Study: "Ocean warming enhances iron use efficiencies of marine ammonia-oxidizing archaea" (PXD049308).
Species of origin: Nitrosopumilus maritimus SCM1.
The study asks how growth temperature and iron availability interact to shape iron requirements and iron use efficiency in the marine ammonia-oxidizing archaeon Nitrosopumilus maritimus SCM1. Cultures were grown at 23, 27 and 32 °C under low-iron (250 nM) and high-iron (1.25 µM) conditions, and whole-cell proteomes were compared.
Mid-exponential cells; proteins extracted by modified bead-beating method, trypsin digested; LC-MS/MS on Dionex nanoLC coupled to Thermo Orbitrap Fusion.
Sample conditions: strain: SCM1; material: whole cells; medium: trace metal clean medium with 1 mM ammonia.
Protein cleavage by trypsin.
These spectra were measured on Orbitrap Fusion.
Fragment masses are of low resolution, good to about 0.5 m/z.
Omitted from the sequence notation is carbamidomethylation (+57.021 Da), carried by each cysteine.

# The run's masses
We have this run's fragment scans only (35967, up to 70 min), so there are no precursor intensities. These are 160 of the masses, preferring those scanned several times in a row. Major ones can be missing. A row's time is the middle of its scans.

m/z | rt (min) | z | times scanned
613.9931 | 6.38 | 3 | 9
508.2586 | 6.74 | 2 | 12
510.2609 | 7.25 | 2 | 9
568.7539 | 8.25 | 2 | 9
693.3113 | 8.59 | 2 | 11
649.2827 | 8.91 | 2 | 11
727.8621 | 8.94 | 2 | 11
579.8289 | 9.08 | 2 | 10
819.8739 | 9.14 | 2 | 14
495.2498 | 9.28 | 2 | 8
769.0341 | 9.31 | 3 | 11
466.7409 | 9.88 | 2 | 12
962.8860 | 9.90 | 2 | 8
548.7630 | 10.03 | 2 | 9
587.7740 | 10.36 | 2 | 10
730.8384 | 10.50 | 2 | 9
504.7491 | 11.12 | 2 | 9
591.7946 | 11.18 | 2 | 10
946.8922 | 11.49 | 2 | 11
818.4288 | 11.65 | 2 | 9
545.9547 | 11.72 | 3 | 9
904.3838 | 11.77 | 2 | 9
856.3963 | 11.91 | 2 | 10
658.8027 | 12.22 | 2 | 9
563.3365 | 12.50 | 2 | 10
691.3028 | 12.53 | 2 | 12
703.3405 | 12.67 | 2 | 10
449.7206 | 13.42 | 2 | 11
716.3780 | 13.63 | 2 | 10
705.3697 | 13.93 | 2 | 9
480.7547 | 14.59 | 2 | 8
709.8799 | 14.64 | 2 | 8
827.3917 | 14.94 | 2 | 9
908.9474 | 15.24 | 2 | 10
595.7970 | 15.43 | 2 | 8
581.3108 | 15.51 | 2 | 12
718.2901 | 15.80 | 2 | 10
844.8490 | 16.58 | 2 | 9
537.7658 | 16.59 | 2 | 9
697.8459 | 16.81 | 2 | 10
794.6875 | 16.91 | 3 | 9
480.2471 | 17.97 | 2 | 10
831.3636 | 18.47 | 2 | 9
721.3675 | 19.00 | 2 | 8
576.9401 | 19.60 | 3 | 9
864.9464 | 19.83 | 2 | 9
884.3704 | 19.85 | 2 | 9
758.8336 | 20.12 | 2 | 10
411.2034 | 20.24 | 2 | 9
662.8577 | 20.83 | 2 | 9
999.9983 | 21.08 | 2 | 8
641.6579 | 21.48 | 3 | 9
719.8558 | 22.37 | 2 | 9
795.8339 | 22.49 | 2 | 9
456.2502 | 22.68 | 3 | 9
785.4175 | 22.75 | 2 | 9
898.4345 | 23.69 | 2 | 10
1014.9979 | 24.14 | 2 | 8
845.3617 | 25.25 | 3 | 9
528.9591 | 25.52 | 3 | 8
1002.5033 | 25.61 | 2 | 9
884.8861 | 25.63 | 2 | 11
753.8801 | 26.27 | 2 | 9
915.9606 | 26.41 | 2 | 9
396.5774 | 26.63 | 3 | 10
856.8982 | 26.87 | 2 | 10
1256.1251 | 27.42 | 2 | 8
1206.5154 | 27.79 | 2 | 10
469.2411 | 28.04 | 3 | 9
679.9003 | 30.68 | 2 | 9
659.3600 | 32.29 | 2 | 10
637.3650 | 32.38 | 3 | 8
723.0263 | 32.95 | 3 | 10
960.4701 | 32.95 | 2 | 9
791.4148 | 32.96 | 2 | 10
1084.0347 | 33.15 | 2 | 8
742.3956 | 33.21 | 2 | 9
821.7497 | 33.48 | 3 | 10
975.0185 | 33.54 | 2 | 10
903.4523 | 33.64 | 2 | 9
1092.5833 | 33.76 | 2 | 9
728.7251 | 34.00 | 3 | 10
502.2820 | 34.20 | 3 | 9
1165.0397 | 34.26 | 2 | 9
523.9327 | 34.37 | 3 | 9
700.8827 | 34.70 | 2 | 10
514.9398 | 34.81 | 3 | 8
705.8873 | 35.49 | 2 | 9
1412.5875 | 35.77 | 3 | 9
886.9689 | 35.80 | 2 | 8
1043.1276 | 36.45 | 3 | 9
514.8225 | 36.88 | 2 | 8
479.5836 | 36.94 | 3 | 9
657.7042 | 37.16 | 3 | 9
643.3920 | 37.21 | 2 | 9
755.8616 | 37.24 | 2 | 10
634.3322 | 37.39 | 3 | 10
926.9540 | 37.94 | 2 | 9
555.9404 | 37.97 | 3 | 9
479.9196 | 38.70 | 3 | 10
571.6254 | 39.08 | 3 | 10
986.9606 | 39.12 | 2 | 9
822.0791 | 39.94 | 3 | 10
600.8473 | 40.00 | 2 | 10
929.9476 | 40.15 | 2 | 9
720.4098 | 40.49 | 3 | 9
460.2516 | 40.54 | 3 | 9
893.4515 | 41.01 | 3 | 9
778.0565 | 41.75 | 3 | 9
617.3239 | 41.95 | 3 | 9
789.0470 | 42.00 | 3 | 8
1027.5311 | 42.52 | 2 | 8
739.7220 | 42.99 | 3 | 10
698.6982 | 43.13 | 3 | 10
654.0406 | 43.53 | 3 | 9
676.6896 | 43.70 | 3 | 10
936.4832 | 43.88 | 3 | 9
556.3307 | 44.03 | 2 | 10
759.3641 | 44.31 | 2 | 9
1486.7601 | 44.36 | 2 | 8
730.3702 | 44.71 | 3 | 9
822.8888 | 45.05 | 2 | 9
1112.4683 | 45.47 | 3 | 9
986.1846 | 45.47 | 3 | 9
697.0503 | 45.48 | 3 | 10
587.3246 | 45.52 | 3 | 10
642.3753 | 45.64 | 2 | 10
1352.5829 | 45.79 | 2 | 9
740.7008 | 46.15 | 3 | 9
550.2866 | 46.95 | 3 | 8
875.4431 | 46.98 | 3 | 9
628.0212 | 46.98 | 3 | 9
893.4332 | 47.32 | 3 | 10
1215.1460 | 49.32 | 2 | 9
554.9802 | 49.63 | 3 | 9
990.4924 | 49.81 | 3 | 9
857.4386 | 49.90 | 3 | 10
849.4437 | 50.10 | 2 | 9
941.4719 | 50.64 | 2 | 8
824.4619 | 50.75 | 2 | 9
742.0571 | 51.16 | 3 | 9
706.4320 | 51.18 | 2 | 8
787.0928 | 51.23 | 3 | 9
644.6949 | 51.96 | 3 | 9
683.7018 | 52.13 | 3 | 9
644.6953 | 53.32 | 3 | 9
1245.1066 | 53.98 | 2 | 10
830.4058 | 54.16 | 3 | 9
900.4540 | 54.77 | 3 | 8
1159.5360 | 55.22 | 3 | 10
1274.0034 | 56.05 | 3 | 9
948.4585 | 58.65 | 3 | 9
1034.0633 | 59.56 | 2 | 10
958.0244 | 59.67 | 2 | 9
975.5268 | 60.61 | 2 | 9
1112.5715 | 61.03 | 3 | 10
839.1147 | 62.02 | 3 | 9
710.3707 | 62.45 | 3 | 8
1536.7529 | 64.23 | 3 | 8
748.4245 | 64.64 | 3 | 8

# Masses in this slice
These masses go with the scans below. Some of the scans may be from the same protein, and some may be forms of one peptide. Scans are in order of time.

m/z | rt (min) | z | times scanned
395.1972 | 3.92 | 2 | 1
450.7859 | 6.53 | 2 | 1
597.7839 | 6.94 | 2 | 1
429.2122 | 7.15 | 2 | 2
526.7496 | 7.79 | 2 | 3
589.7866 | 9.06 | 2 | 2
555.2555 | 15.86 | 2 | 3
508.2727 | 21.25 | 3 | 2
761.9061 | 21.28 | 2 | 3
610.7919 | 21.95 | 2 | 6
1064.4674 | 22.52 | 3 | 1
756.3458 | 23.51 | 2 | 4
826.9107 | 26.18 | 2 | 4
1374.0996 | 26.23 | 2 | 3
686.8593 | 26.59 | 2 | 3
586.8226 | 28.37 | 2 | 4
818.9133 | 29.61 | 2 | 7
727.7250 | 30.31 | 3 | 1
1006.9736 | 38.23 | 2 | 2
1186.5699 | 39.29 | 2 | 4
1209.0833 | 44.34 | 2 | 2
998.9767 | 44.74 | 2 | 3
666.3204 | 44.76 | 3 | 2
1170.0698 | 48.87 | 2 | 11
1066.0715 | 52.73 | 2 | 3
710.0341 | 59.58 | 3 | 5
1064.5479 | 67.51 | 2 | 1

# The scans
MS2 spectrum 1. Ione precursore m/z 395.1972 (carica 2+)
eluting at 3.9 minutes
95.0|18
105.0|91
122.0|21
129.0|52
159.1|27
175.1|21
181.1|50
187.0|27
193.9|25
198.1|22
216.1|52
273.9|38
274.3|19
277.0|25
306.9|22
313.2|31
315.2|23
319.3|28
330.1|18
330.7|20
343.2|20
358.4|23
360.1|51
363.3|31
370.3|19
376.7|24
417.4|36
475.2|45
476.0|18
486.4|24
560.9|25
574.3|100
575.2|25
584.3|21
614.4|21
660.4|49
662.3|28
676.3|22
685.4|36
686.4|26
ID: SQVDNAR
Probability correct: 0.99
Runners-up: none
Protein: Proteasome endopeptidase complex (Nmar_0811, A9A5J6)
Interpreted peaks: {"175.1": "y1", "198.1": "b2-H2O", "216.1": "b2", "315.2": "b3", "360.1": "y3", "475.2": "y4", "574.3": "y5", "575.2": "y5 M+1"}

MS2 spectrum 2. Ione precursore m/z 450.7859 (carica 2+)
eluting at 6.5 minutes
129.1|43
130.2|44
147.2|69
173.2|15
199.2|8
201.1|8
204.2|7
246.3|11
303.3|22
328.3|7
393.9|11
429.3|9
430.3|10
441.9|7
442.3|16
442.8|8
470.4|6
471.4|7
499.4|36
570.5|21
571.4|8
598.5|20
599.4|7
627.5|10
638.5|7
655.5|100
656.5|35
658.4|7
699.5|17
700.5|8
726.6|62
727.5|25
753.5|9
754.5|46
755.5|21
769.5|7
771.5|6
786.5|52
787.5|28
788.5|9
ID: RGTIAVGVK
Probability correct: 0.99
Runners-up: none
Protein: Proteasome endopeptidase complex (Nmar_0811, A9A5J6)
Interpreted peaks: {"129.1": "a1", "130.2": "y1-NH3", "147.2": "y1", "246.3": "y2", "303.3": "y3", "328.3": "b7²⁺", "441.9": "precursor-H2O²⁺", "471.4": "a5", "499.4": "b5", "570.5": "a6", "598.5": "b6", "599.4": "b6 M+1", "627.5": "a7", "638.5": "b7-NH3", "655.5": "b7", "656.5": "b7 M+1", "754.5": "b8", "755.5": "b8 M+1"}

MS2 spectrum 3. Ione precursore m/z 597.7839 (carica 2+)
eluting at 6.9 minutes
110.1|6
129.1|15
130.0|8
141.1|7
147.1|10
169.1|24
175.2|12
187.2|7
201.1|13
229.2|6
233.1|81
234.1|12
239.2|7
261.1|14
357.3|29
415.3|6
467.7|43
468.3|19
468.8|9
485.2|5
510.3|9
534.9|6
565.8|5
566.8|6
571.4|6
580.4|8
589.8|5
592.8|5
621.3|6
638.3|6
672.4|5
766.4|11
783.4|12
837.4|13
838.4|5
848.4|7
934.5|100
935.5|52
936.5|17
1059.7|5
ID: M[Oxidation]LPAQQGYDR
Probability correct: 0.99
Runners-up: none
Protein: Proteasome endopeptidase complex (Nmar_0811, A9A5J6)
Interpreted peaks: {"175.2": "y1", "233.1": "a2", "261.1": "b2", "467.7": "y8²⁺", "510.3": "y4", "621.3": "y5-NH3", "638.3": "y5", "766.4": "y6", "837.4": "y7", "838.4": "y7 M+1", "934.5": "y8", "935.5": "y8 M+1"}

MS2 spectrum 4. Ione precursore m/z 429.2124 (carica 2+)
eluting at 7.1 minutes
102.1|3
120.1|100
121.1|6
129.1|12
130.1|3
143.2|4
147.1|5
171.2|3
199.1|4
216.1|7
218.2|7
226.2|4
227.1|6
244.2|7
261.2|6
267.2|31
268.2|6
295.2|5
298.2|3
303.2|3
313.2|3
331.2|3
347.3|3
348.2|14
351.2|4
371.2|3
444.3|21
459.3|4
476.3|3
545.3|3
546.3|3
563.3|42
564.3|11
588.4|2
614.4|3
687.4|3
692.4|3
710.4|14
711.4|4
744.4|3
ID: FFSQSNK
Probability correct: 0.99
Runners-up: none
Protein: Proteasome endopeptidase complex (Nmar_0811, A9A5J6)
Interpreted peaks: {"129.1": "y1-H2O", "147.1": "y1", "244.2": "y2-NH3", "261.2": "y2", "267.2": "a2", "295.2": "b2", "331.2": "y3-NH3", "348.2": "y3", "459.3": "y4-NH3", "476.3": "y4", "545.3": "y5-H2O", "546.3": "y5-NH3", "563.3": "y5", "564.3": "y5 M+1", "692.4": "y6-H2O", "710.4": "y6", "711.4": "b6"}

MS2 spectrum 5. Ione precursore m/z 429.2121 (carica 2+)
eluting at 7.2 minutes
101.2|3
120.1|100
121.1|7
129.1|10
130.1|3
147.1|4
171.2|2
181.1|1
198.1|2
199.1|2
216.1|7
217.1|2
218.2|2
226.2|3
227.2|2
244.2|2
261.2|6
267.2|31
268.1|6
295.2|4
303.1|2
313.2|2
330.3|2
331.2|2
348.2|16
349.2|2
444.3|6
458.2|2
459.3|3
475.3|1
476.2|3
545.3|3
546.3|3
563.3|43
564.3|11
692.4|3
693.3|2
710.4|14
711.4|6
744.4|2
The same precursor as scan 4 and at about the same time. Shared peaks include that scan's b2, b6, y1, y2, y3, y4, y5 and y6.
ID: FFSQSNK
Probability correct: 0.99
Runners-up: none
Protein: Proteasome endopeptidase complex (Nmar_0811, A9A5J6)
Interpreted peaks: {"129.1": "y1-H2O", "147.1": "y1", "244.2": "y2-NH3", "261.2": "y2", "267.2": "a2", "295.2": "b2", "331.2": "y3-NH3", "348.2": "y3", "458.2": "y4-H2O", "459.3": "y4-NH3", "476.2": "y4", "545.3": "y5-H2O", "546.3": "y5-NH3", "563.3": "y5", "564.3": "y5 M+1", "692.4": "y6-H2O", "710.4": "y6", "711.4": "b6"}

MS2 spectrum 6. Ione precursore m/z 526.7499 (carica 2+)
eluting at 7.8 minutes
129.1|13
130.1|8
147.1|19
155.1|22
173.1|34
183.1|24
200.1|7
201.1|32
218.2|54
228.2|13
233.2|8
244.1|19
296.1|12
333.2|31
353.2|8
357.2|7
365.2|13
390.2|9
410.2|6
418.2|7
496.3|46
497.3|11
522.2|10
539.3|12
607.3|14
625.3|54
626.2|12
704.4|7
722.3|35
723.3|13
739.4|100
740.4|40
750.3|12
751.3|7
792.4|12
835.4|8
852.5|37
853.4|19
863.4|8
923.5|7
ID: EALNEYDAK
Probability correct: 0.99
Runners-up: none
Protein: Copper amine oxidase-like protein (Nmar_0471, A9A181)
Interpreted peaks: {"129.1": "y1-H2O", "147.1": "y1", "173.1": "a2", "183.1": "b2-H2O", "200.1": "y2-H2O", "201.1": "b2", "218.2": "y2", "296.1": "b3-H2O", "333.2": "y3", "410.2": "b4-H2O", "496.3": "y4", "497.3": "y4 M+1", "539.3": "b5-H2O", "607.3": "y5-H2O", "625.3": "y5", "626.2": "y5 M+1", "722.3": "y6-NH3", "723.3": "y6-NH3 M+1", "739.4": "y6", "740.4": "y6 M+1", "835.4": "b7 or y7-NH3", "852.5": "y7", "853.4": "y7 M+1", "923.5": "y8"}

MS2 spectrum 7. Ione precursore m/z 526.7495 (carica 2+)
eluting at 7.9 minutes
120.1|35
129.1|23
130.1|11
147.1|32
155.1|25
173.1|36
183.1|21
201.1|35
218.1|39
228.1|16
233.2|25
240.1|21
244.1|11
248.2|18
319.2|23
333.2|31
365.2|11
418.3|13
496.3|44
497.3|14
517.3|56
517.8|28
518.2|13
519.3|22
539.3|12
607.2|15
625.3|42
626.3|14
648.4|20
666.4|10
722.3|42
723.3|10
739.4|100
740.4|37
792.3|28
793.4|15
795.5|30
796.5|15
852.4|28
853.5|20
The same precursor as scan 6 and at about the same time. The peaks in common include that scan's b2, y1, y2, y3, y4, y5, y6 and y7.
ID: EALNEYDAK
Probability correct: 0.99
Runners-up: none
Protein: Copper amine oxidase-like protein (Nmar_0471, A9A181)
Interpreted peaks: {"129.1": "y1-H2O", "147.1": "y1", "173.1": "a2", "183.1": "b2-H2O", "201.1": "b2", "218.1": "y2", "333.2": "y3", "496.3": "y4", "497.3": "y4 M+1", "517.3": "precursor-H2O²⁺", "539.3": "b5-H2O", "625.3": "y5", "626.3": "y5 M+1", "722.3": "y6-NH3", "723.3": "y6-NH3 M+1", "739.4": "y6", "740.4": "y6 M+1", "852.4": "y7"}

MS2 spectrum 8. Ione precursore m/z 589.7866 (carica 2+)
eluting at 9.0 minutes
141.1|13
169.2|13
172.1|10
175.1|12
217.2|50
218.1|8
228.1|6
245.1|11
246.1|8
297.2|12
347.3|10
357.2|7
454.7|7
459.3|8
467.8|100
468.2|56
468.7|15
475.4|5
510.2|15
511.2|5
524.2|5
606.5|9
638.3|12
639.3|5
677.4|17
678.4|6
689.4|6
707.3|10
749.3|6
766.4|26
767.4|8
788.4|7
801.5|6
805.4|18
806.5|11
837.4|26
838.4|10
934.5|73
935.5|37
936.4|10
Compared with scan 3, this peptide measures about 15.99 Da lighter. Recurring here: scan 3's y1, y4, y5, y6, y7, y8 and y8²⁺. Shifted by that mass: scan 3's b2 to 245.1.
ID: MLPAQQGYDR
Probability correct: 0.99
Runners-up: none
Protein: Proteasome endopeptidase complex (Nmar_0811, A9A5J6)
Interpreted peaks: {"175.1": "y1", "217.2": "a2", "228.1": "b2-NH3", "245.1": "b2", "467.8": "y8²⁺", "510.2": "y4", "511.2": "y4 M+1", "638.3": "y5", "639.3": "y5 M+1", "749.3": "y6-NH3", "766.4": "y6", "767.4": "y6 M+1", "837.4": "y7", "838.4": "y7 M+1", "934.5": "y8", "935.5": "y8 M+1"}

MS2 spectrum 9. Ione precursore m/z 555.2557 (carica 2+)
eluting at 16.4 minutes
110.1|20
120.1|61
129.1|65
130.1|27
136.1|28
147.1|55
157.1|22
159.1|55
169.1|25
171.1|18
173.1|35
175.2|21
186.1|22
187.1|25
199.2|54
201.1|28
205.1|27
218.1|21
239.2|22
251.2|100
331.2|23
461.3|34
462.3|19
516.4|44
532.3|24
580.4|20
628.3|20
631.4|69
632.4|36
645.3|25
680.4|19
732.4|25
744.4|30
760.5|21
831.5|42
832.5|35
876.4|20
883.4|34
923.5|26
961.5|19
ID: DYSIDGHFR
Probability correct: 0.99
Runners-up: none
Protein: Copper amine oxidase-like protein (Nmar_0471, A9A181)
Interpreted peaks: {"110.1": "H immonium", "120.1": "F immonium", "136.1": "Y immonium", "157.1": "y1-H2O", "175.2": "y1", "251.2": "a2", "461.3": "b4-H2O", "516.4": "y4", "631.4": "y5", "632.4": "y5 M+1", "744.4": "y6", "831.5": "y7"}

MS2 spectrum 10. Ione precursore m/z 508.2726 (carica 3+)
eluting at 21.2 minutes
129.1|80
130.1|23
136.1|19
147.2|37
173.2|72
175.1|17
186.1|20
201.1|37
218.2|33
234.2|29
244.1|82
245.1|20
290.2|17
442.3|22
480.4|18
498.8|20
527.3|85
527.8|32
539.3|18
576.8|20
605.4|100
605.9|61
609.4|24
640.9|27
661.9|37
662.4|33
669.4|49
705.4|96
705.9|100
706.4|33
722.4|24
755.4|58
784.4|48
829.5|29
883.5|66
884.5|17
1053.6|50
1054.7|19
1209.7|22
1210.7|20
ID: ISIDEDKIEYVAK
Probability correct: 0.99
Runners-up: none
Protein: Copper amine oxidase-like protein (Nmar_0471, A9A181)
Interpreted peaks: {"129.1": "y1-H2O", "136.1": "Y immonium", "147.2": "y1", "173.2": "a2", "201.1": "b2", "218.2": "y2", "480.4": "y4", "605.4": "y10²⁺", "609.4": "y5", "661.9": "y11²⁺", "705.4": "y12²⁺", "722.4": "y6", "1209.7": "y10", "1210.7": "y10 M+1"}

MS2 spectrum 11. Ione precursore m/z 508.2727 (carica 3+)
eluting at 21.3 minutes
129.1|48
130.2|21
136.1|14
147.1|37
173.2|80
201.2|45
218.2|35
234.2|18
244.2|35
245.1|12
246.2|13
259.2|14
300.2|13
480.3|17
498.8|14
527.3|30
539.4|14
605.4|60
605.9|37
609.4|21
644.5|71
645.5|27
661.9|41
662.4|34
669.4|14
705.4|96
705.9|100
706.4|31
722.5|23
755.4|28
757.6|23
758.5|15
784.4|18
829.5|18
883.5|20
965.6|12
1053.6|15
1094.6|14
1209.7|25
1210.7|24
Same precursor as scan 10 and at about the same time. Shared peaks include that scan's y2, y4, y5, y6, y10, y10²⁺, y11²⁺ and y12²⁺.
ID: ISIDEDKIEYVAK
Probability correct: 0.99
Runners-up: none
Protein: Copper amine oxidase-like protein (Nmar_0471, A9A181)
Interpreted peaks: {"129.1": "y1-H2O", "136.1": "Y immonium", "147.1": "y1", "173.2": "a2", "201.2": "b2", "218.2": "y2", "300.2": "y3-NH3", "480.3": "y4", "605.4": "y10²⁺", "609.4": "y5", "644.5": "b11-H2O²⁺", "661.9": "y11²⁺", "705.4": "y12²⁺", "722.5": "y6", "965.6": "y8", "1094.6": "y9", "1209.7": "y10", "1210.7": "y10 M+1"}

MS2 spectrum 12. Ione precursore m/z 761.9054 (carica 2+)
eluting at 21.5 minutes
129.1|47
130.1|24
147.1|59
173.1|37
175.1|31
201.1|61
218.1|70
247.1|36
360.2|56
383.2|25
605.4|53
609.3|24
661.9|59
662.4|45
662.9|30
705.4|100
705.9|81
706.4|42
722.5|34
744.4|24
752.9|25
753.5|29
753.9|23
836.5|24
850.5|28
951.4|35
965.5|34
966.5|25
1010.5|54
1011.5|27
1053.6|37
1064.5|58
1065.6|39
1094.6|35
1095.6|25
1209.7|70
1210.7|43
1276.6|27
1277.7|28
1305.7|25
Same neutral mass as scan 11, in a different charge state and at about the same time. Shared peaks include scan 11's y2, y5, y6, y8, y9, y10, y10²⁺ and y11²⁺.
ID: ISIDEDKIEYVAK
Probability correct: 0.99
Runners-up: none
Protein: Copper amine oxidase-like protein (Nmar_0471, A9A181)
Interpreted peaks: {"129.1": "y1-H2O", "147.1": "y1", "173.1": "a2", "201.1": "b2", "218.1": "y2", "605.4": "y10²⁺", "609.3": "y5", "661.9": "y11²⁺", "705.4": "y12²⁺ or y6-NH3", "722.5": "y6", "752.9": "precursor-H2O²⁺", "850.5": "y7", "965.5": "y8", "966.5": "y8 M+1", "1094.6": "y9", "1095.6": "y9 M+1", "1209.7": "y10", "1210.7": "y10 M+1", "1277.7": "a11", "1305.7": "b11"}

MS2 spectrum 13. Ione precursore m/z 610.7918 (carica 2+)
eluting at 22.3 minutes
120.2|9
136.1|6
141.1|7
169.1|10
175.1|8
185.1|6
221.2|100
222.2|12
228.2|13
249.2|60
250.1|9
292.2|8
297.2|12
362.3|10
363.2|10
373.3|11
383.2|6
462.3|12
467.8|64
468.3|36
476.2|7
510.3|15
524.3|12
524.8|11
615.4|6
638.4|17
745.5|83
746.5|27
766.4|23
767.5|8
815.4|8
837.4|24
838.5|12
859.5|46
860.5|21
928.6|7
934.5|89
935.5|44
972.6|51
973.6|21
Against scan 8, this peptide measures about 42.01 Da heavier. The peaks in common include scan 8's y1, y4, y5, y6, y7, y8 and y8²⁺.
ID: [Acetyl]-MLPAQQGYDR
Probability correct: 0.99
Runners-up: none
Protein: Proteasome endopeptidase complex (Nmar_0811, A9A5J6)
Interpreted peaks: {"136.1": "Y immonium", "175.1": "y1", "467.8": "y8²⁺", "510.3": "y4", "524.3": "y9²⁺", "638.4": "y5", "766.4": "y6", "767.5": "y6 M+1", "837.4": "y7", "838.5": "y7 M+1", "934.5": "y8", "935.5": "y8 M+1"}

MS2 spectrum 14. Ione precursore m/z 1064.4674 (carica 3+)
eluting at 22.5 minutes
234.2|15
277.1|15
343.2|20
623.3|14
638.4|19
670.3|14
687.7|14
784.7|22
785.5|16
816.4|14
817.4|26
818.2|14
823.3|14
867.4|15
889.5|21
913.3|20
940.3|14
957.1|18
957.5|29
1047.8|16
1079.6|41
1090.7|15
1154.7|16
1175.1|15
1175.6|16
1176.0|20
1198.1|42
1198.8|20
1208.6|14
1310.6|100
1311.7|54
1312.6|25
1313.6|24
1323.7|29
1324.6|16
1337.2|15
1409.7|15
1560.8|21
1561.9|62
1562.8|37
ID: SDDGGSDYSTTNVQVENVDEPDYLKNDSK
Probability correct: 0.90
Runners-up: none
Protein: Copper amine oxidase-like protein (Nmar_0471, A9A181)
Interpreted peaks: {"234.2": "y2", "867.4": "y7", "1079.6": "y9", "1154.7": "y20²⁺", "1198.1": "y21²⁺", "1208.6": "y10", "1323.7": "y11", "1324.6": "y11 M+1", "1337.2": "y23²⁺"}

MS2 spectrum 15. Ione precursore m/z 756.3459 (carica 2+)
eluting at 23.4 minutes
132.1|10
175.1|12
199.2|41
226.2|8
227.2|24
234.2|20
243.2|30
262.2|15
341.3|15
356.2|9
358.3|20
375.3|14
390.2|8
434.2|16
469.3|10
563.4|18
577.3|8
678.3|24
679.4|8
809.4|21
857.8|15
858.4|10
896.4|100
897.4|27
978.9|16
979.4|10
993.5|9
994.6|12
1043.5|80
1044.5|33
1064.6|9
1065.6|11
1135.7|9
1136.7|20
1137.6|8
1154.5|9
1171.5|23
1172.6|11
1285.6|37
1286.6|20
ID: LLNQFSMDESGDR
Probability correct: 0.99
Runners-up: none
Protein: Copper amine oxidase-like protein (Nmar_0471, A9A181)
Interpreted peaks: {"175.1": "y1", "199.2": "a2", "227.2": "b2", "341.3": "b3", "434.2": "y4", "469.3": "b4", "563.4": "y5", "577.3": "y10-H2O²⁺", "678.3": "y6", "679.4": "y6 M+1", "809.4": "y7", "896.4": "y8", "897.4": "y8 M+1", "1043.5": "y9", "1044.5": "y9 M+1", "1154.5": "y10-NH3", "1171.5": "y10", "1172.6": "y10 M+1", "1285.6": "y11", "1286.6": "y11 M+1"}

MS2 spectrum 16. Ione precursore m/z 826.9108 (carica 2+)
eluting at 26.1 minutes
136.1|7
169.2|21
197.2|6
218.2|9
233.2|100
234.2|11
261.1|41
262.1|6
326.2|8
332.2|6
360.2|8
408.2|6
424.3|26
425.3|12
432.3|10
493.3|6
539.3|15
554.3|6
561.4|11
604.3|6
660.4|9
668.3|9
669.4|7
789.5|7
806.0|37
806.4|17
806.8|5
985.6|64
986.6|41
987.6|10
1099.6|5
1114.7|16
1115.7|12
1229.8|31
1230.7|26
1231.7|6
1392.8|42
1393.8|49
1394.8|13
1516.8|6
ID: M[Oxidation]IYDEPVEVETIAK
Probability correct: 0.99
Runners-up: none
Protein: Proteasome endopeptidase complex (Nmar_0811, A9A5J6)
Interpreted peaks: {"136.1": "Y immonium", "218.2": "y2", "233.2": "a2", "261.1": "b2", "424.3": "b3", "432.3": "y4", "493.3": "y9²⁺", "539.3": "b4", "561.4": "y5", "660.4": "y6", "668.3": "b5", "789.5": "y7", "985.6": "y9", "986.6": "y9 M+1", "1114.7": "y10", "1115.7": "y10 M+1", "1229.8": "y11", "1230.7": "y11 M+1", "1392.8": "y12"}

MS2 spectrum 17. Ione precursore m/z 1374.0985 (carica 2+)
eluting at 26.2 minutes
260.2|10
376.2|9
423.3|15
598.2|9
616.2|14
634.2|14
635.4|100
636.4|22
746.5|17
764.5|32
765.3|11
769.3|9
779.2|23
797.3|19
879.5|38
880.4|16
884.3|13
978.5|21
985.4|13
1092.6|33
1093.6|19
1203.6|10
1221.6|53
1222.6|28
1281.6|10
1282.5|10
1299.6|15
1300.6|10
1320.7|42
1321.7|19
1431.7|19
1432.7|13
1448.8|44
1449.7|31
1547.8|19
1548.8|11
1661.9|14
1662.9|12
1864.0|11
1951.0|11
Relative to scan 14, the neutral mass is about 444.20 Da lighter. Moved by the same mass: that scan's y7 to 423.3 (y3 here), y9 to 635.4 (y5 here), y10 to 764.5 (y6 here), y11 to 879.5 (y7 here).
ID: SDDGGSDYSTTNVQVENVDEPDYLK
Probability correct: 0.99
Runners-up: none
Protein: Copper amine oxidase-like protein (Nmar_0471, A9A181)
Interpreted peaks: {"260.2": "y2", "423.3": "y3", "616.2": "b7-H2O", "634.2": "b7", "635.4": "y5", "636.4": "y5 M+1", "746.5": "y6-H2O", "764.5": "y6", "765.3": "y6 M+1", "769.3": "a8", "779.2": "b8-H2O", "797.3": "b8", "879.5": "y7", "880.4": "y7 M+1", "884.3": "b9", "978.5": "y8", "985.4": "b10", "1092.6": "y9", "1093.6": "y9 M+1", "1203.6": "y10-H2O", "1221.6": "y10", "1222.6": "y10 M+1", "1281.6": "b13-H2O", "1282.5": "b13-NH3", "1299.6": "b13", "1300.6": "b13 M+1", "1320.7": "y11", "1321.7": "y11 M+1", "1431.7": "y12-NH3", "1432.7": "y12-NH3 M+1", "1448.8": "y12", "1449.7": "y12 M+1", "1547.8": "y13", "1548.8": "y13 M+1", "1661.9": "y14", "1662.9": "y14 M+1", "1864.0": "y16", "1951.0": "y17"}

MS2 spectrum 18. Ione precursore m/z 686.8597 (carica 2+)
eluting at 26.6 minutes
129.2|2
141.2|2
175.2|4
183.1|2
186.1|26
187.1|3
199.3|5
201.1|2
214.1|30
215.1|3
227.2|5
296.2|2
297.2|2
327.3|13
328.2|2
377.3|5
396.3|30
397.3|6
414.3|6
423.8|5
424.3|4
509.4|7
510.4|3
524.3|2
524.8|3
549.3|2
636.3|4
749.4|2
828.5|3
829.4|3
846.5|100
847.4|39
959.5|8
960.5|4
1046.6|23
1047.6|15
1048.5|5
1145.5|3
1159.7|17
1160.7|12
ID: NVLSIPISGDSDR
Probability correct: 0.99
Runners-up: none
Protein: Copper amine oxidase-like protein (Nmar_0471, A9A181)
Interpreted peaks: {"175.2": "y1", "186.1": "a2", "214.1": "b2", "327.3": "b3", "377.3": "y3", "396.3": "b4-H2O", "414.3": "b4", "423.8": "y8²⁺", "509.4": "b5-H2O", "549.3": "y5", "636.3": "y6", "749.4": "y7", "828.5": "y8-H2O", "829.4": "y8-NH3", "846.5": "y8", "847.4": "y8 M+1", "959.5": "y9", "960.5": "y9 M+1", "1046.6": "y10", "1047.6": "y10 M+1", "1159.7": "y11", "1160.7": "y11 M+1"}

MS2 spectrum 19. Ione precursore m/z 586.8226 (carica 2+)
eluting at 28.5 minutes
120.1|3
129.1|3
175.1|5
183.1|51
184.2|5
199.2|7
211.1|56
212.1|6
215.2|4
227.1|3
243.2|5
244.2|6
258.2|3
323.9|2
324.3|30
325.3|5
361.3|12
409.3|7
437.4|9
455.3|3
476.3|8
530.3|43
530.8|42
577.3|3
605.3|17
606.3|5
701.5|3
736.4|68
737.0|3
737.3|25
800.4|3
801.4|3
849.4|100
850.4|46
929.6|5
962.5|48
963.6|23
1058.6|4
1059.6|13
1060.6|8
ID: LPIIMEDSVR
Probability correct: 0.99
Runners-up: none
Protein: Copper amine oxidase-like protein (Nmar_0471, A9A181)
Interpreted peaks: {"175.1": "y1", "183.1": "a2", "211.1": "b2", "324.3": "b3", "361.3": "y3", "409.3": "a4", "437.4": "b4", "476.3": "y4", "530.3": "y9²⁺", "605.3": "y5", "606.3": "y5 M+1", "736.4": "y6", "849.4": "y7", "850.4": "y7 M+1", "962.5": "y8", "963.6": "y8 M+1", "1059.6": "y9", "1060.6": "y9 M+1"}

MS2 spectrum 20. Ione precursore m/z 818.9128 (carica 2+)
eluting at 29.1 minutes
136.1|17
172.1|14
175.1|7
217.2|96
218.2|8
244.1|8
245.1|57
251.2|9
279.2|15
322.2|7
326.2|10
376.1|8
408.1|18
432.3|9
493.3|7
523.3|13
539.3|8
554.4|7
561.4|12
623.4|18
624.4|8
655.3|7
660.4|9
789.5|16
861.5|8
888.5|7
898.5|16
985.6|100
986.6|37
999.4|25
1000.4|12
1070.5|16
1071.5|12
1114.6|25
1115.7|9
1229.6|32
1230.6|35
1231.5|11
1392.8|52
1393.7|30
Against scan 16, this peptide measures about 16.00 Da lighter. The peaks in common include that scan's y5, y6, y7, y9, y9²⁺, y10, y11 and y12. Shifted by that mass: scan 16's b2 to 245.1, b3 to 408.1, b4 to 523.3.
ID: MIYDEPVEVETIAK
Probability correct: 0.99
Runners-up: none
Protein: Proteasome endopeptidase complex (Nmar_0811, A9A5J6)
Interpreted peaks: {"136.1": "Y immonium", "217.2": "a2", "218.2": "y2", "245.1": "b2", "408.1": "b3", "432.3": "y4", "493.3": "y9²⁺", "523.3": "b4", "561.4": "y5", "660.4": "y6", "789.5": "y7", "888.5": "y8", "985.6": "y9", "986.6": "y9 M+1", "1114.6": "y10", "1115.7": "y10 M+1", "1229.6": "y11", "1392.8": "y12", "1393.7": "y12 M+1"}

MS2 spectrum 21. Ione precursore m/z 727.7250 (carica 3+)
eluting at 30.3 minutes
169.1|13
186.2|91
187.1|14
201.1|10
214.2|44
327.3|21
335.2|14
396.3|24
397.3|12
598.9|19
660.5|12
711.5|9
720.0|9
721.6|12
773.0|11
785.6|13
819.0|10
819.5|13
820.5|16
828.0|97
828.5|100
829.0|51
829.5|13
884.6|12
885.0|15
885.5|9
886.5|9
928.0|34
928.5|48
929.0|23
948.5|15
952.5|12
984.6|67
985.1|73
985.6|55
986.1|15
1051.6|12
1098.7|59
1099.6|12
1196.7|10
Against scan 18, the neutral mass is about 808.45 Da heavier. The peaks in common include that scan's b2 and b3. Shifted by that mass, divided by the ion's charge: that scan's y8²⁺ to 828.0 (y15²⁺ here).
ID: NVLSIPISGDSDRLEHITSK
Probability correct: 0.90
Runners-up: none
Protein: Copper amine oxidase-like protein (Nmar_0471, A9A181)
Interpreted peaks: {"186.2": "a2", "214.2": "b2", "327.3": "b3", "335.2": "y3", "396.3": "b4-H2O or y10³⁺", "819.0": "y15-H2O²⁺", "828.0": "y15²⁺", "884.6": "y16²⁺", "928.0": "y17²⁺", "984.6": "y18²⁺", "1098.7": "y9", "1099.6": "y9 M+1"}

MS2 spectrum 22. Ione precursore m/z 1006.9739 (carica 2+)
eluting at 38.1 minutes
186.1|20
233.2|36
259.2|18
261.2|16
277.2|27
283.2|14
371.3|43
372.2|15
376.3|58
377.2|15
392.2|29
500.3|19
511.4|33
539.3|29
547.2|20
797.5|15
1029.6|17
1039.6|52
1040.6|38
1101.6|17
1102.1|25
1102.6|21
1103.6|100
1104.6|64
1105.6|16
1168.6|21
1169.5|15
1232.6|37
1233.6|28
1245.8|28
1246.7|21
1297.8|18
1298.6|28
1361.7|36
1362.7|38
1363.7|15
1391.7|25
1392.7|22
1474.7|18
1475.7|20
ID: FIDYLEEPMM[Oxidation]EVEPVR
Probability correct: 0.65
Runners-up: FIDYLEEPM[Oxidation]MEVEPVR, 0.35
Too few site-determining ions to place the modification firmly.
Protein: Copper amine oxidase-like protein (Nmar_0471, A9A181)
Interpreted peaks for the first candidate: {"233.2": "a2", "261.2": "b2", "371.3": "y3", "372.2": "y3 M+1", "376.3": "b3", "377.2": "b3 M+1", "500.3": "y4", "511.4": "a4", "539.3": "b4", "1103.6": "y9", "1104.6": "y9 M+1", "1232.6": "y10", "1233.6": "y10 M+1", "1361.7": "y11", "1362.7": "y11 M+1", "1474.7": "y12", "1475.7": "y12 M+1"}

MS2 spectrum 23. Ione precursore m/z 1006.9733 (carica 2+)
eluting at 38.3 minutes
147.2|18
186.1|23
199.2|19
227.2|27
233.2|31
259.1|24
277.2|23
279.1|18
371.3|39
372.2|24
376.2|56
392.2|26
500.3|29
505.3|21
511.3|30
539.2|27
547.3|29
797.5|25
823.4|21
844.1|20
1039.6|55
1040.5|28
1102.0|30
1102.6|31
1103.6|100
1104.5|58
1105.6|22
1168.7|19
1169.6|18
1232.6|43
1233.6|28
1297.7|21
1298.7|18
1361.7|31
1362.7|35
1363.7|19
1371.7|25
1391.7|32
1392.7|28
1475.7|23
ID: FIDYLEEPMM[Oxidation]EVEPVR
Probability correct: 0.55
Runners-up: FIDYLEEPM[Oxidation]MEVEPVR, 0.35
Too few site-determining ions to place the modification firmly.
Protein: Copper amine oxidase-like protein (Nmar_0471, A9A181)
Interpreted peaks for the first candidate: {"233.2": "a2", "371.3": "y3", "376.2": "b3", "500.3": "y4", "511.3": "a4", "539.2": "b4", "1103.6": "y9", "1104.5": "y9 M+1", "1232.6": "y10", "1233.6": "y10 M+1", "1361.7": "y11"}

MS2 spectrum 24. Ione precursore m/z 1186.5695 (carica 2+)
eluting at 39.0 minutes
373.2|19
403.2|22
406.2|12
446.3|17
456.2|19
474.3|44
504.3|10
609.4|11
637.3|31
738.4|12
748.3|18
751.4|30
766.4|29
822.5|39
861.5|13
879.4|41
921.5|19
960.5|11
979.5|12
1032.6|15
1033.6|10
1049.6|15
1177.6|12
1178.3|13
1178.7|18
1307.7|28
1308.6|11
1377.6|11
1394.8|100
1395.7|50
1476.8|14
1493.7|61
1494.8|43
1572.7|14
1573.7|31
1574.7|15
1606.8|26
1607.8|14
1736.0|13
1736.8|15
ID: TDSGLYEIVSEEQVANYANAAK
Probability correct: 0.99
Runners-up: none
Protein: Proteasome endopeptidase complex (Nmar_0811, A9A5J6)
Interpreted peaks: {"403.2": "y4", "446.3": "a5", "456.2": "b5-H2O", "474.3": "y5 or b5", "609.4": "a6", "637.3": "y6 or b6", "738.4": "a7", "748.3": "b7-H2O", "751.4": "y7", "766.4": "b7", "822.5": "y8", "861.5": "b8-H2O", "879.4": "b8", "921.5": "y9", "960.5": "b9-H2O", "1032.6": "y10-NH3", "1033.6": "y10-NH3 M+1", "1049.6": "y10", "1177.6": "precursor-H2O²⁺", "1178.7": "y11", "1307.7": "y12", "1308.6": "y12 M+1", "1377.6": "y13-NH3", "1394.8": "y13", "1395.7": "y13 M+1", "1476.8": "y14-NH3", "1493.7": "y14", "1494.8": "y14 M+1", "1606.8": "y15", "1607.8": "y15 M+1", "1736.0": "y16 or b16"}

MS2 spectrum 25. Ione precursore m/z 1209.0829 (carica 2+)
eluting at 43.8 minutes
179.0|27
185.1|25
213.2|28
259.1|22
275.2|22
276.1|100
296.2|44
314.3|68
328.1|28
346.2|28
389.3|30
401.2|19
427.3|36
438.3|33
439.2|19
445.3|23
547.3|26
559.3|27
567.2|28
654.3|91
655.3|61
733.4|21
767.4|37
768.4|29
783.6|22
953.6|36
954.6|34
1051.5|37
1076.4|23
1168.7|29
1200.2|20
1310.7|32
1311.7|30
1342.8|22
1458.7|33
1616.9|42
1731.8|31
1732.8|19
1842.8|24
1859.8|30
ID: VLTMIQDGTFNNEWISEYQK with an M+1 precursor
Probability correct: 0.90
Runners-up: none
Protein: Ketol-acid reductoisomerase (NADP(+)) (ilvC, A9A2E4)
Interpreted peaks: {"185.1": "a2", "213.2": "b2", "275.2": "y2", "296.2": "b3-H2O", "314.3": "b3", "427.3": "b4-H2O", "438.3": "y3", "445.3": "b4", "567.2": "y4", "654.3": "y5", "767.4": "y6", "783.6": "b7-H2O", "953.6": "y7", "1310.7": "y10", "1311.7": "y10 M+1"}

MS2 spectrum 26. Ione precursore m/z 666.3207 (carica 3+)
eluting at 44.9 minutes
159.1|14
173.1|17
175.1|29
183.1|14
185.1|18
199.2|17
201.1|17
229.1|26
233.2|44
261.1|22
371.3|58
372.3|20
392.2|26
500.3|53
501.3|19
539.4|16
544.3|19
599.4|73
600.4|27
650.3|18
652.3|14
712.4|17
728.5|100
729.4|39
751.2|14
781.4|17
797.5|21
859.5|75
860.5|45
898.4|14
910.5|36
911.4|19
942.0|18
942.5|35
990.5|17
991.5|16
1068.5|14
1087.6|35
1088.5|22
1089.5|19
ID: FIDYLEEPMMEVEPVR
Probability correct: 0.99
Runners-up: none
Protein: Copper amine oxidase-like protein (Nmar_0471, A9A181)
Interpreted peaks: {"175.1": "y1", "233.2": "a2", "261.1": "b2", "371.3": "y3", "372.3": "y3 M+1", "500.3": "y4", "501.3": "y4 M+1", "539.4": "b4", "544.3": "y9²⁺", "599.4": "y5", "600.4": "y5 M+1", "652.3": "b5", "728.5": "y6", "729.4": "y6 M+1", "781.4": "b6", "859.5": "y7", "860.5": "y7 M+1", "910.5": "b7", "911.4": "b7 M+1", "990.5": "y8", "1087.6": "y9", "1088.5": "y9 M+1"}

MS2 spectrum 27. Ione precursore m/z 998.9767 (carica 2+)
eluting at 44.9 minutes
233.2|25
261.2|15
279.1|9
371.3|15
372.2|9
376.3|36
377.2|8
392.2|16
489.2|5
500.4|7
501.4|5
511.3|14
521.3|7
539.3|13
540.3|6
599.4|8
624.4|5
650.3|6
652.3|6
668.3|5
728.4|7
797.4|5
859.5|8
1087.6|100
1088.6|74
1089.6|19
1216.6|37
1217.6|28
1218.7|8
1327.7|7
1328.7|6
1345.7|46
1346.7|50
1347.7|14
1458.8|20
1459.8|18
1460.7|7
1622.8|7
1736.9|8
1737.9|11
Same neutral mass as scan 26, at another charge and at about the same time. Shared peaks include scan 26's b4, b5, y3, y4, y5, y6, y7 and y9.
ID: FIDYLEEPMMEVEPVR
Probability correct: 0.99
Runners-up: none
Protein: Copper amine oxidase-like protein (Nmar_0471, A9A181)
Interpreted peaks: {"233.2": "a2", "261.2": "b2", "371.3": "y3", "376.3": "b3", "377.2": "b3 M+1", "500.4": "y4", "511.3": "a4", "521.3": "b4-H2O", "539.3": "b4", "540.3": "b4 M+1", "599.4": "y5", "624.4": "a5", "652.3": "b5", "728.4": "y6", "859.5": "y7", "1087.6": "y9", "1088.6": "y9 M+1", "1216.6": "y10", "1217.6": "y10 M+1", "1327.7": "y11-H2O", "1345.7": "y11", "1458.8": "y12", "1459.8": "y12 M+1", "1736.9": "y14"}

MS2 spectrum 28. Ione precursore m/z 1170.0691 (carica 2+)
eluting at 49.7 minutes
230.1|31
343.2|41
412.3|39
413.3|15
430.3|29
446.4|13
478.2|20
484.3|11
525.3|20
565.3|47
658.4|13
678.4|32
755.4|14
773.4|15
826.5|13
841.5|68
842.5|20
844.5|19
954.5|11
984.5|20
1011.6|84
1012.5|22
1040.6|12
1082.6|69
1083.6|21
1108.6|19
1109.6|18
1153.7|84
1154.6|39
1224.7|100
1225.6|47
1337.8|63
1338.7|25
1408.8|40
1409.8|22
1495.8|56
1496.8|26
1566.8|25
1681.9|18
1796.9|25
ID: NDLSLDDASALAAAGIYLSSEDK
Probability correct: 0.99
Runners-up: none
Protein: Proteasome endopeptidase complex (Nmar_0811, A9A5J6)
Interpreted peaks: {"230.1": "b2", "343.2": "b3", "412.3": "b4-H2O", "430.3": "b4", "478.2": "y4", "525.3": "b5-H2O", "565.3": "y5", "658.4": "b6", "678.4": "y6", "755.4": "b7-H2O", "773.4": "b7", "826.5": "b8-H2O", "841.5": "y7", "842.5": "y7 M+1", "844.5": "b8", "954.5": "y8", "984.5": "b10-H2O", "1011.6": "y9", "1012.5": "y9 M+1", "1082.6": "y10", "1083.6": "y10 M+1", "1153.7": "y11", "1154.6": "y11 M+1", "1224.7": "y12", "1225.6": "y12 M+1", "1337.8": "y13", "1338.7": "y13 M+1", "1408.8": "y14", "1409.8": "y14 M+1", "1495.8": "y15", "1496.8": "y15 M+1", "1566.8": "y16", "1681.9": "y17", "1796.9": "y18"}

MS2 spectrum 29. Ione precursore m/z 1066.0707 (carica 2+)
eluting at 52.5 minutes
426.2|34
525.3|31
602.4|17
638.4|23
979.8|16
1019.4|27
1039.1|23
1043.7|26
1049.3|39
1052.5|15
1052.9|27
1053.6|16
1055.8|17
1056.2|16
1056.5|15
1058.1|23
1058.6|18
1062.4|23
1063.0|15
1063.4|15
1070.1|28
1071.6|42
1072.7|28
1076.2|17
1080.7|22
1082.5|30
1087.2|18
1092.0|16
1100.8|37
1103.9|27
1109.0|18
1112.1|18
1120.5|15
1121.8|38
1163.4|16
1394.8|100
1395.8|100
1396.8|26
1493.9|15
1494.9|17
ID: FYDVIVPLLPNDIQDEIK
Probability correct: 0.90
Runners-up: none
Protein: Copper amine oxidase-like protein (Nmar_0471, A9A181)
Interpreted peaks: {"426.2": "b3", "525.3": "b4", "638.4": "b5", "1053.6": "y9-H2O", "1071.6": "y9", "1072.7": "y9 M+1", "1394.8": "y12", "1395.8": "y12 M+1", "1493.9": "y13", "1494.9": "y13 M+1"}

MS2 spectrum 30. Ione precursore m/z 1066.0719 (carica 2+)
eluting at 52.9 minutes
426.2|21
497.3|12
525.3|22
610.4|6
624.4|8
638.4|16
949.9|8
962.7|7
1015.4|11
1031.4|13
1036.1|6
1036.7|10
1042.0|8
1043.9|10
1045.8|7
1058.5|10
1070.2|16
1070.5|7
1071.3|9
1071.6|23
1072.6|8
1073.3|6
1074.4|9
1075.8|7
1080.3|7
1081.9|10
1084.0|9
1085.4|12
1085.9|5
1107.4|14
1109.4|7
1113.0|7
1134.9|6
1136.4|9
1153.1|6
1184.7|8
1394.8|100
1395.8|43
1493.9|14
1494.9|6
Same precursor as scan 29 and at about the same time. Recurring here: that scan's b3, b4, b5, y9, y12 and y13.
ID: FYDVIVPLLPNDIQDEIK
Probability correct: 0.90
Runners-up: none
Protein: Copper amine oxidase-like protein (Nmar_0471, A9A181)
Interpreted peaks: {"426.2": "b3", "497.3": "a4", "525.3": "b4", "610.4": "a5", "638.4": "b5", "1071.6": "y9", "1072.6": "y9 M+1", "1184.7": "y10", "1394.8": "y12", "1395.8": "y12 M+1", "1493.9": "y13", "1494.9": "y13 M+1"}

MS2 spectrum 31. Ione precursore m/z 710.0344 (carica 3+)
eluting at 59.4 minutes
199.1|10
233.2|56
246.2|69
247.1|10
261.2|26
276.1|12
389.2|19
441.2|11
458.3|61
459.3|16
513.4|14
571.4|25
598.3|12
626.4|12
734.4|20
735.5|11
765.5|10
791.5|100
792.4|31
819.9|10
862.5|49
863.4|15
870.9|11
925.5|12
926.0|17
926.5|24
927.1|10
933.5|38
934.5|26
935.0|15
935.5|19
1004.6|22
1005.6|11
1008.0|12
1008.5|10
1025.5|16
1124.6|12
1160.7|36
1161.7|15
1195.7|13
ID: IFQIDDHVGVAAAGYIPDAR
Probability correct: 0.99
Runners-up: none
Protein: Proteasome endopeptidase complex (Nmar_0811, A9A5J6)
Interpreted peaks: {"233.2": "a2", "246.2": "y2", "261.2": "b2", "389.2": "b3", "441.2": "y4-NH3", "458.3": "y4", "459.3": "y4 M+1", "513.4": "b9²⁺", "571.4": "y5", "598.3": "b11²⁺", "734.4": "y6", "735.5": "y6 M+1", "791.5": "y7", "792.4": "y7 M+1", "862.5": "y8", "863.4": "y8 M+1", "870.9": "y17²⁺", "925.5": "y18-H2O²⁺", "933.5": "y9", "1004.6": "y10", "1005.6": "y10 M+1", "1008.0": "y19²⁺", "1025.5": "b9", "1124.6": "b10", "1160.7": "y12", "1161.7": "y12 M+1", "1195.7": "b11"}

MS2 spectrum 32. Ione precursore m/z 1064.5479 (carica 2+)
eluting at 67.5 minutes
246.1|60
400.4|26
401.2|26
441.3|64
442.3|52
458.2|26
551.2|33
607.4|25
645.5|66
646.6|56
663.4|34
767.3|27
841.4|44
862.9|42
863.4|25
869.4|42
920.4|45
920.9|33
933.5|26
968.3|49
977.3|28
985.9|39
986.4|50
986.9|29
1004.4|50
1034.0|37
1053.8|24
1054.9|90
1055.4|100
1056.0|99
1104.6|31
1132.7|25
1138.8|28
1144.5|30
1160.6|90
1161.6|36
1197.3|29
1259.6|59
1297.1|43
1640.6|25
The same neutral mass as scan 31, in a different charge state, but 8 min later. The peaks in common include scan 31's y2, y4, y9, y10 and y12.
ID: IFQIDDHVGVAAAGYIPDAR
Probability correct: 0.90
Runners-up: none
Protein: Proteasome endopeptidase complex (Nmar_0811, A9A5J6)
Interpreted peaks: {"246.1": "y2", "458.2": "y4", "841.4": "a7", "869.4": "b7", "933.5": "y9", "968.3": "b8", "1004.4": "y10", "1055.4": "precursor-H2O²⁺", "1160.6": "y12", "1161.6": "y12 M+1", "1259.6": "y13"}

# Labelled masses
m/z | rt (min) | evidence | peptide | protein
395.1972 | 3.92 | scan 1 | SQVDNAR | Proteasome endopeptidase complex (A9A5J6)
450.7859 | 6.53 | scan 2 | RGTIAVGVK | Proteasome endopeptidase complex (A9A5J6)
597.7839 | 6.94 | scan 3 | M[Oxidation]LPAQQGYDR | Proteasome endopeptidase complex (A9A5J6)
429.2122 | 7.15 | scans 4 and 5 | FFSQSNK | Proteasome endopeptidase complex (A9A5J6)
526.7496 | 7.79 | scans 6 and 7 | EALNEYDAK | Copper amine oxidase-like protein (A9A181)
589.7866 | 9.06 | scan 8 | MLPAQQGYDR | Proteasome endopeptidase complex (A9A5J6)
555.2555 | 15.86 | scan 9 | DYSIDGHFR | Copper amine oxidase-like protein (A9A181)
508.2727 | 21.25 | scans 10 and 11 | ISIDEDKIEYVAK | Copper amine oxidase-like protein (A9A181)
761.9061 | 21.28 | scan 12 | ISIDEDKIEYVAK | Copper amine oxidase-like protein (A9A181)
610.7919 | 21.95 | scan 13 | [Acetyl]-MLPAQQGYDR | Proteasome endopeptidase complex (A9A5J6)
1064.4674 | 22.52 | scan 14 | SDDGGSDYSTTNVQVENVDEPDYLKNDSK | Copper amine oxidase-like protein (A9A181)
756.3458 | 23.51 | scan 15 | LLNQFSMDESGDR | Copper amine oxidase-like protein (A9A181)
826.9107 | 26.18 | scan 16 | M[Oxidation]IYDEPVEVETIAK | Proteasome endopeptidase complex (A9A5J6)
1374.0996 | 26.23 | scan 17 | SDDGGSDYSTTNVQVENVDEPDYLK | Copper amine oxidase-like protein (A9A181)
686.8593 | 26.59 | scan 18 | NVLSIPISGDSDR | Copper amine oxidase-like protein (A9A181)
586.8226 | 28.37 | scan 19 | LPIIMEDSVR | Copper amine oxidase-like protein (A9A181)
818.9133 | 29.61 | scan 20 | MIYDEPVEVETIAK | Proteasome endopeptidase complex (A9A5J6)
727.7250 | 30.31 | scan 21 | NVLSIPISGDSDRLEHITSK | Copper amine oxidase-like protein (A9A181)
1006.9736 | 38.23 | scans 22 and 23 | FIDYLEEPMM[Oxidation]EVEPVR (site uncertain) | Copper amine oxidase-like protein (A9A181)
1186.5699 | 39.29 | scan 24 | TDSGLYEIVSEEQVANYANAAK | Proteasome endopeptidase complex (A9A5J6)
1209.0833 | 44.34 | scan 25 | VLTMIQDGTFNNEWISEYQK with an M+1 precursor | ilvC
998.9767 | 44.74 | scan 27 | FIDYLEEPMMEVEPVR | Copper amine oxidase-like protein (A9A181)
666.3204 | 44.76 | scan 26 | FIDYLEEPMMEVEPVR | Copper amine oxidase-like protein (A9A181)
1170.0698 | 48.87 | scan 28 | NDLSLDDASALAAAGIYLSSEDK | Proteasome endopeptidase complex (A9A5J6)
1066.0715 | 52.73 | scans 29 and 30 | FYDVIVPLLPNDIQDEIK | Copper amine oxidase-like protein (A9A181)
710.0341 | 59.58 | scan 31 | IFQIDDHVGVAAAGYIPDAR | Proteasome endopeptidase complex (A9A5J6)
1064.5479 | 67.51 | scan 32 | IFQIDDHVGVAAAGYIPDAR | Proteasome endopeptidase complex (A9A5J6)

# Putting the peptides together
- Scans 1, 2, 3, 4, 5, 8, 13, 16, 20, 24, 28, 31 and 32: 8 peptides of Proteasome endopeptidase complex (Nmar_0811, A9A5J6). These scans cover residues 1-10, 33-41, 66-113, 181-203 and 216-237 of its 245 residues.
- Scans 6, 7, 9, 10, 11, 12, 14, 15, 17, 18, 19, 21, 22, 23, 26, 27, 29 and 30: 11 peptides of Copper amine oxidase-like protein (Nmar_0471, A9A181). These scans cover residues 118-146, 238-246, 270-279, 351-368, 410-418, 431-443, 450-462, 624-643 and 726-741 of its 741 residues.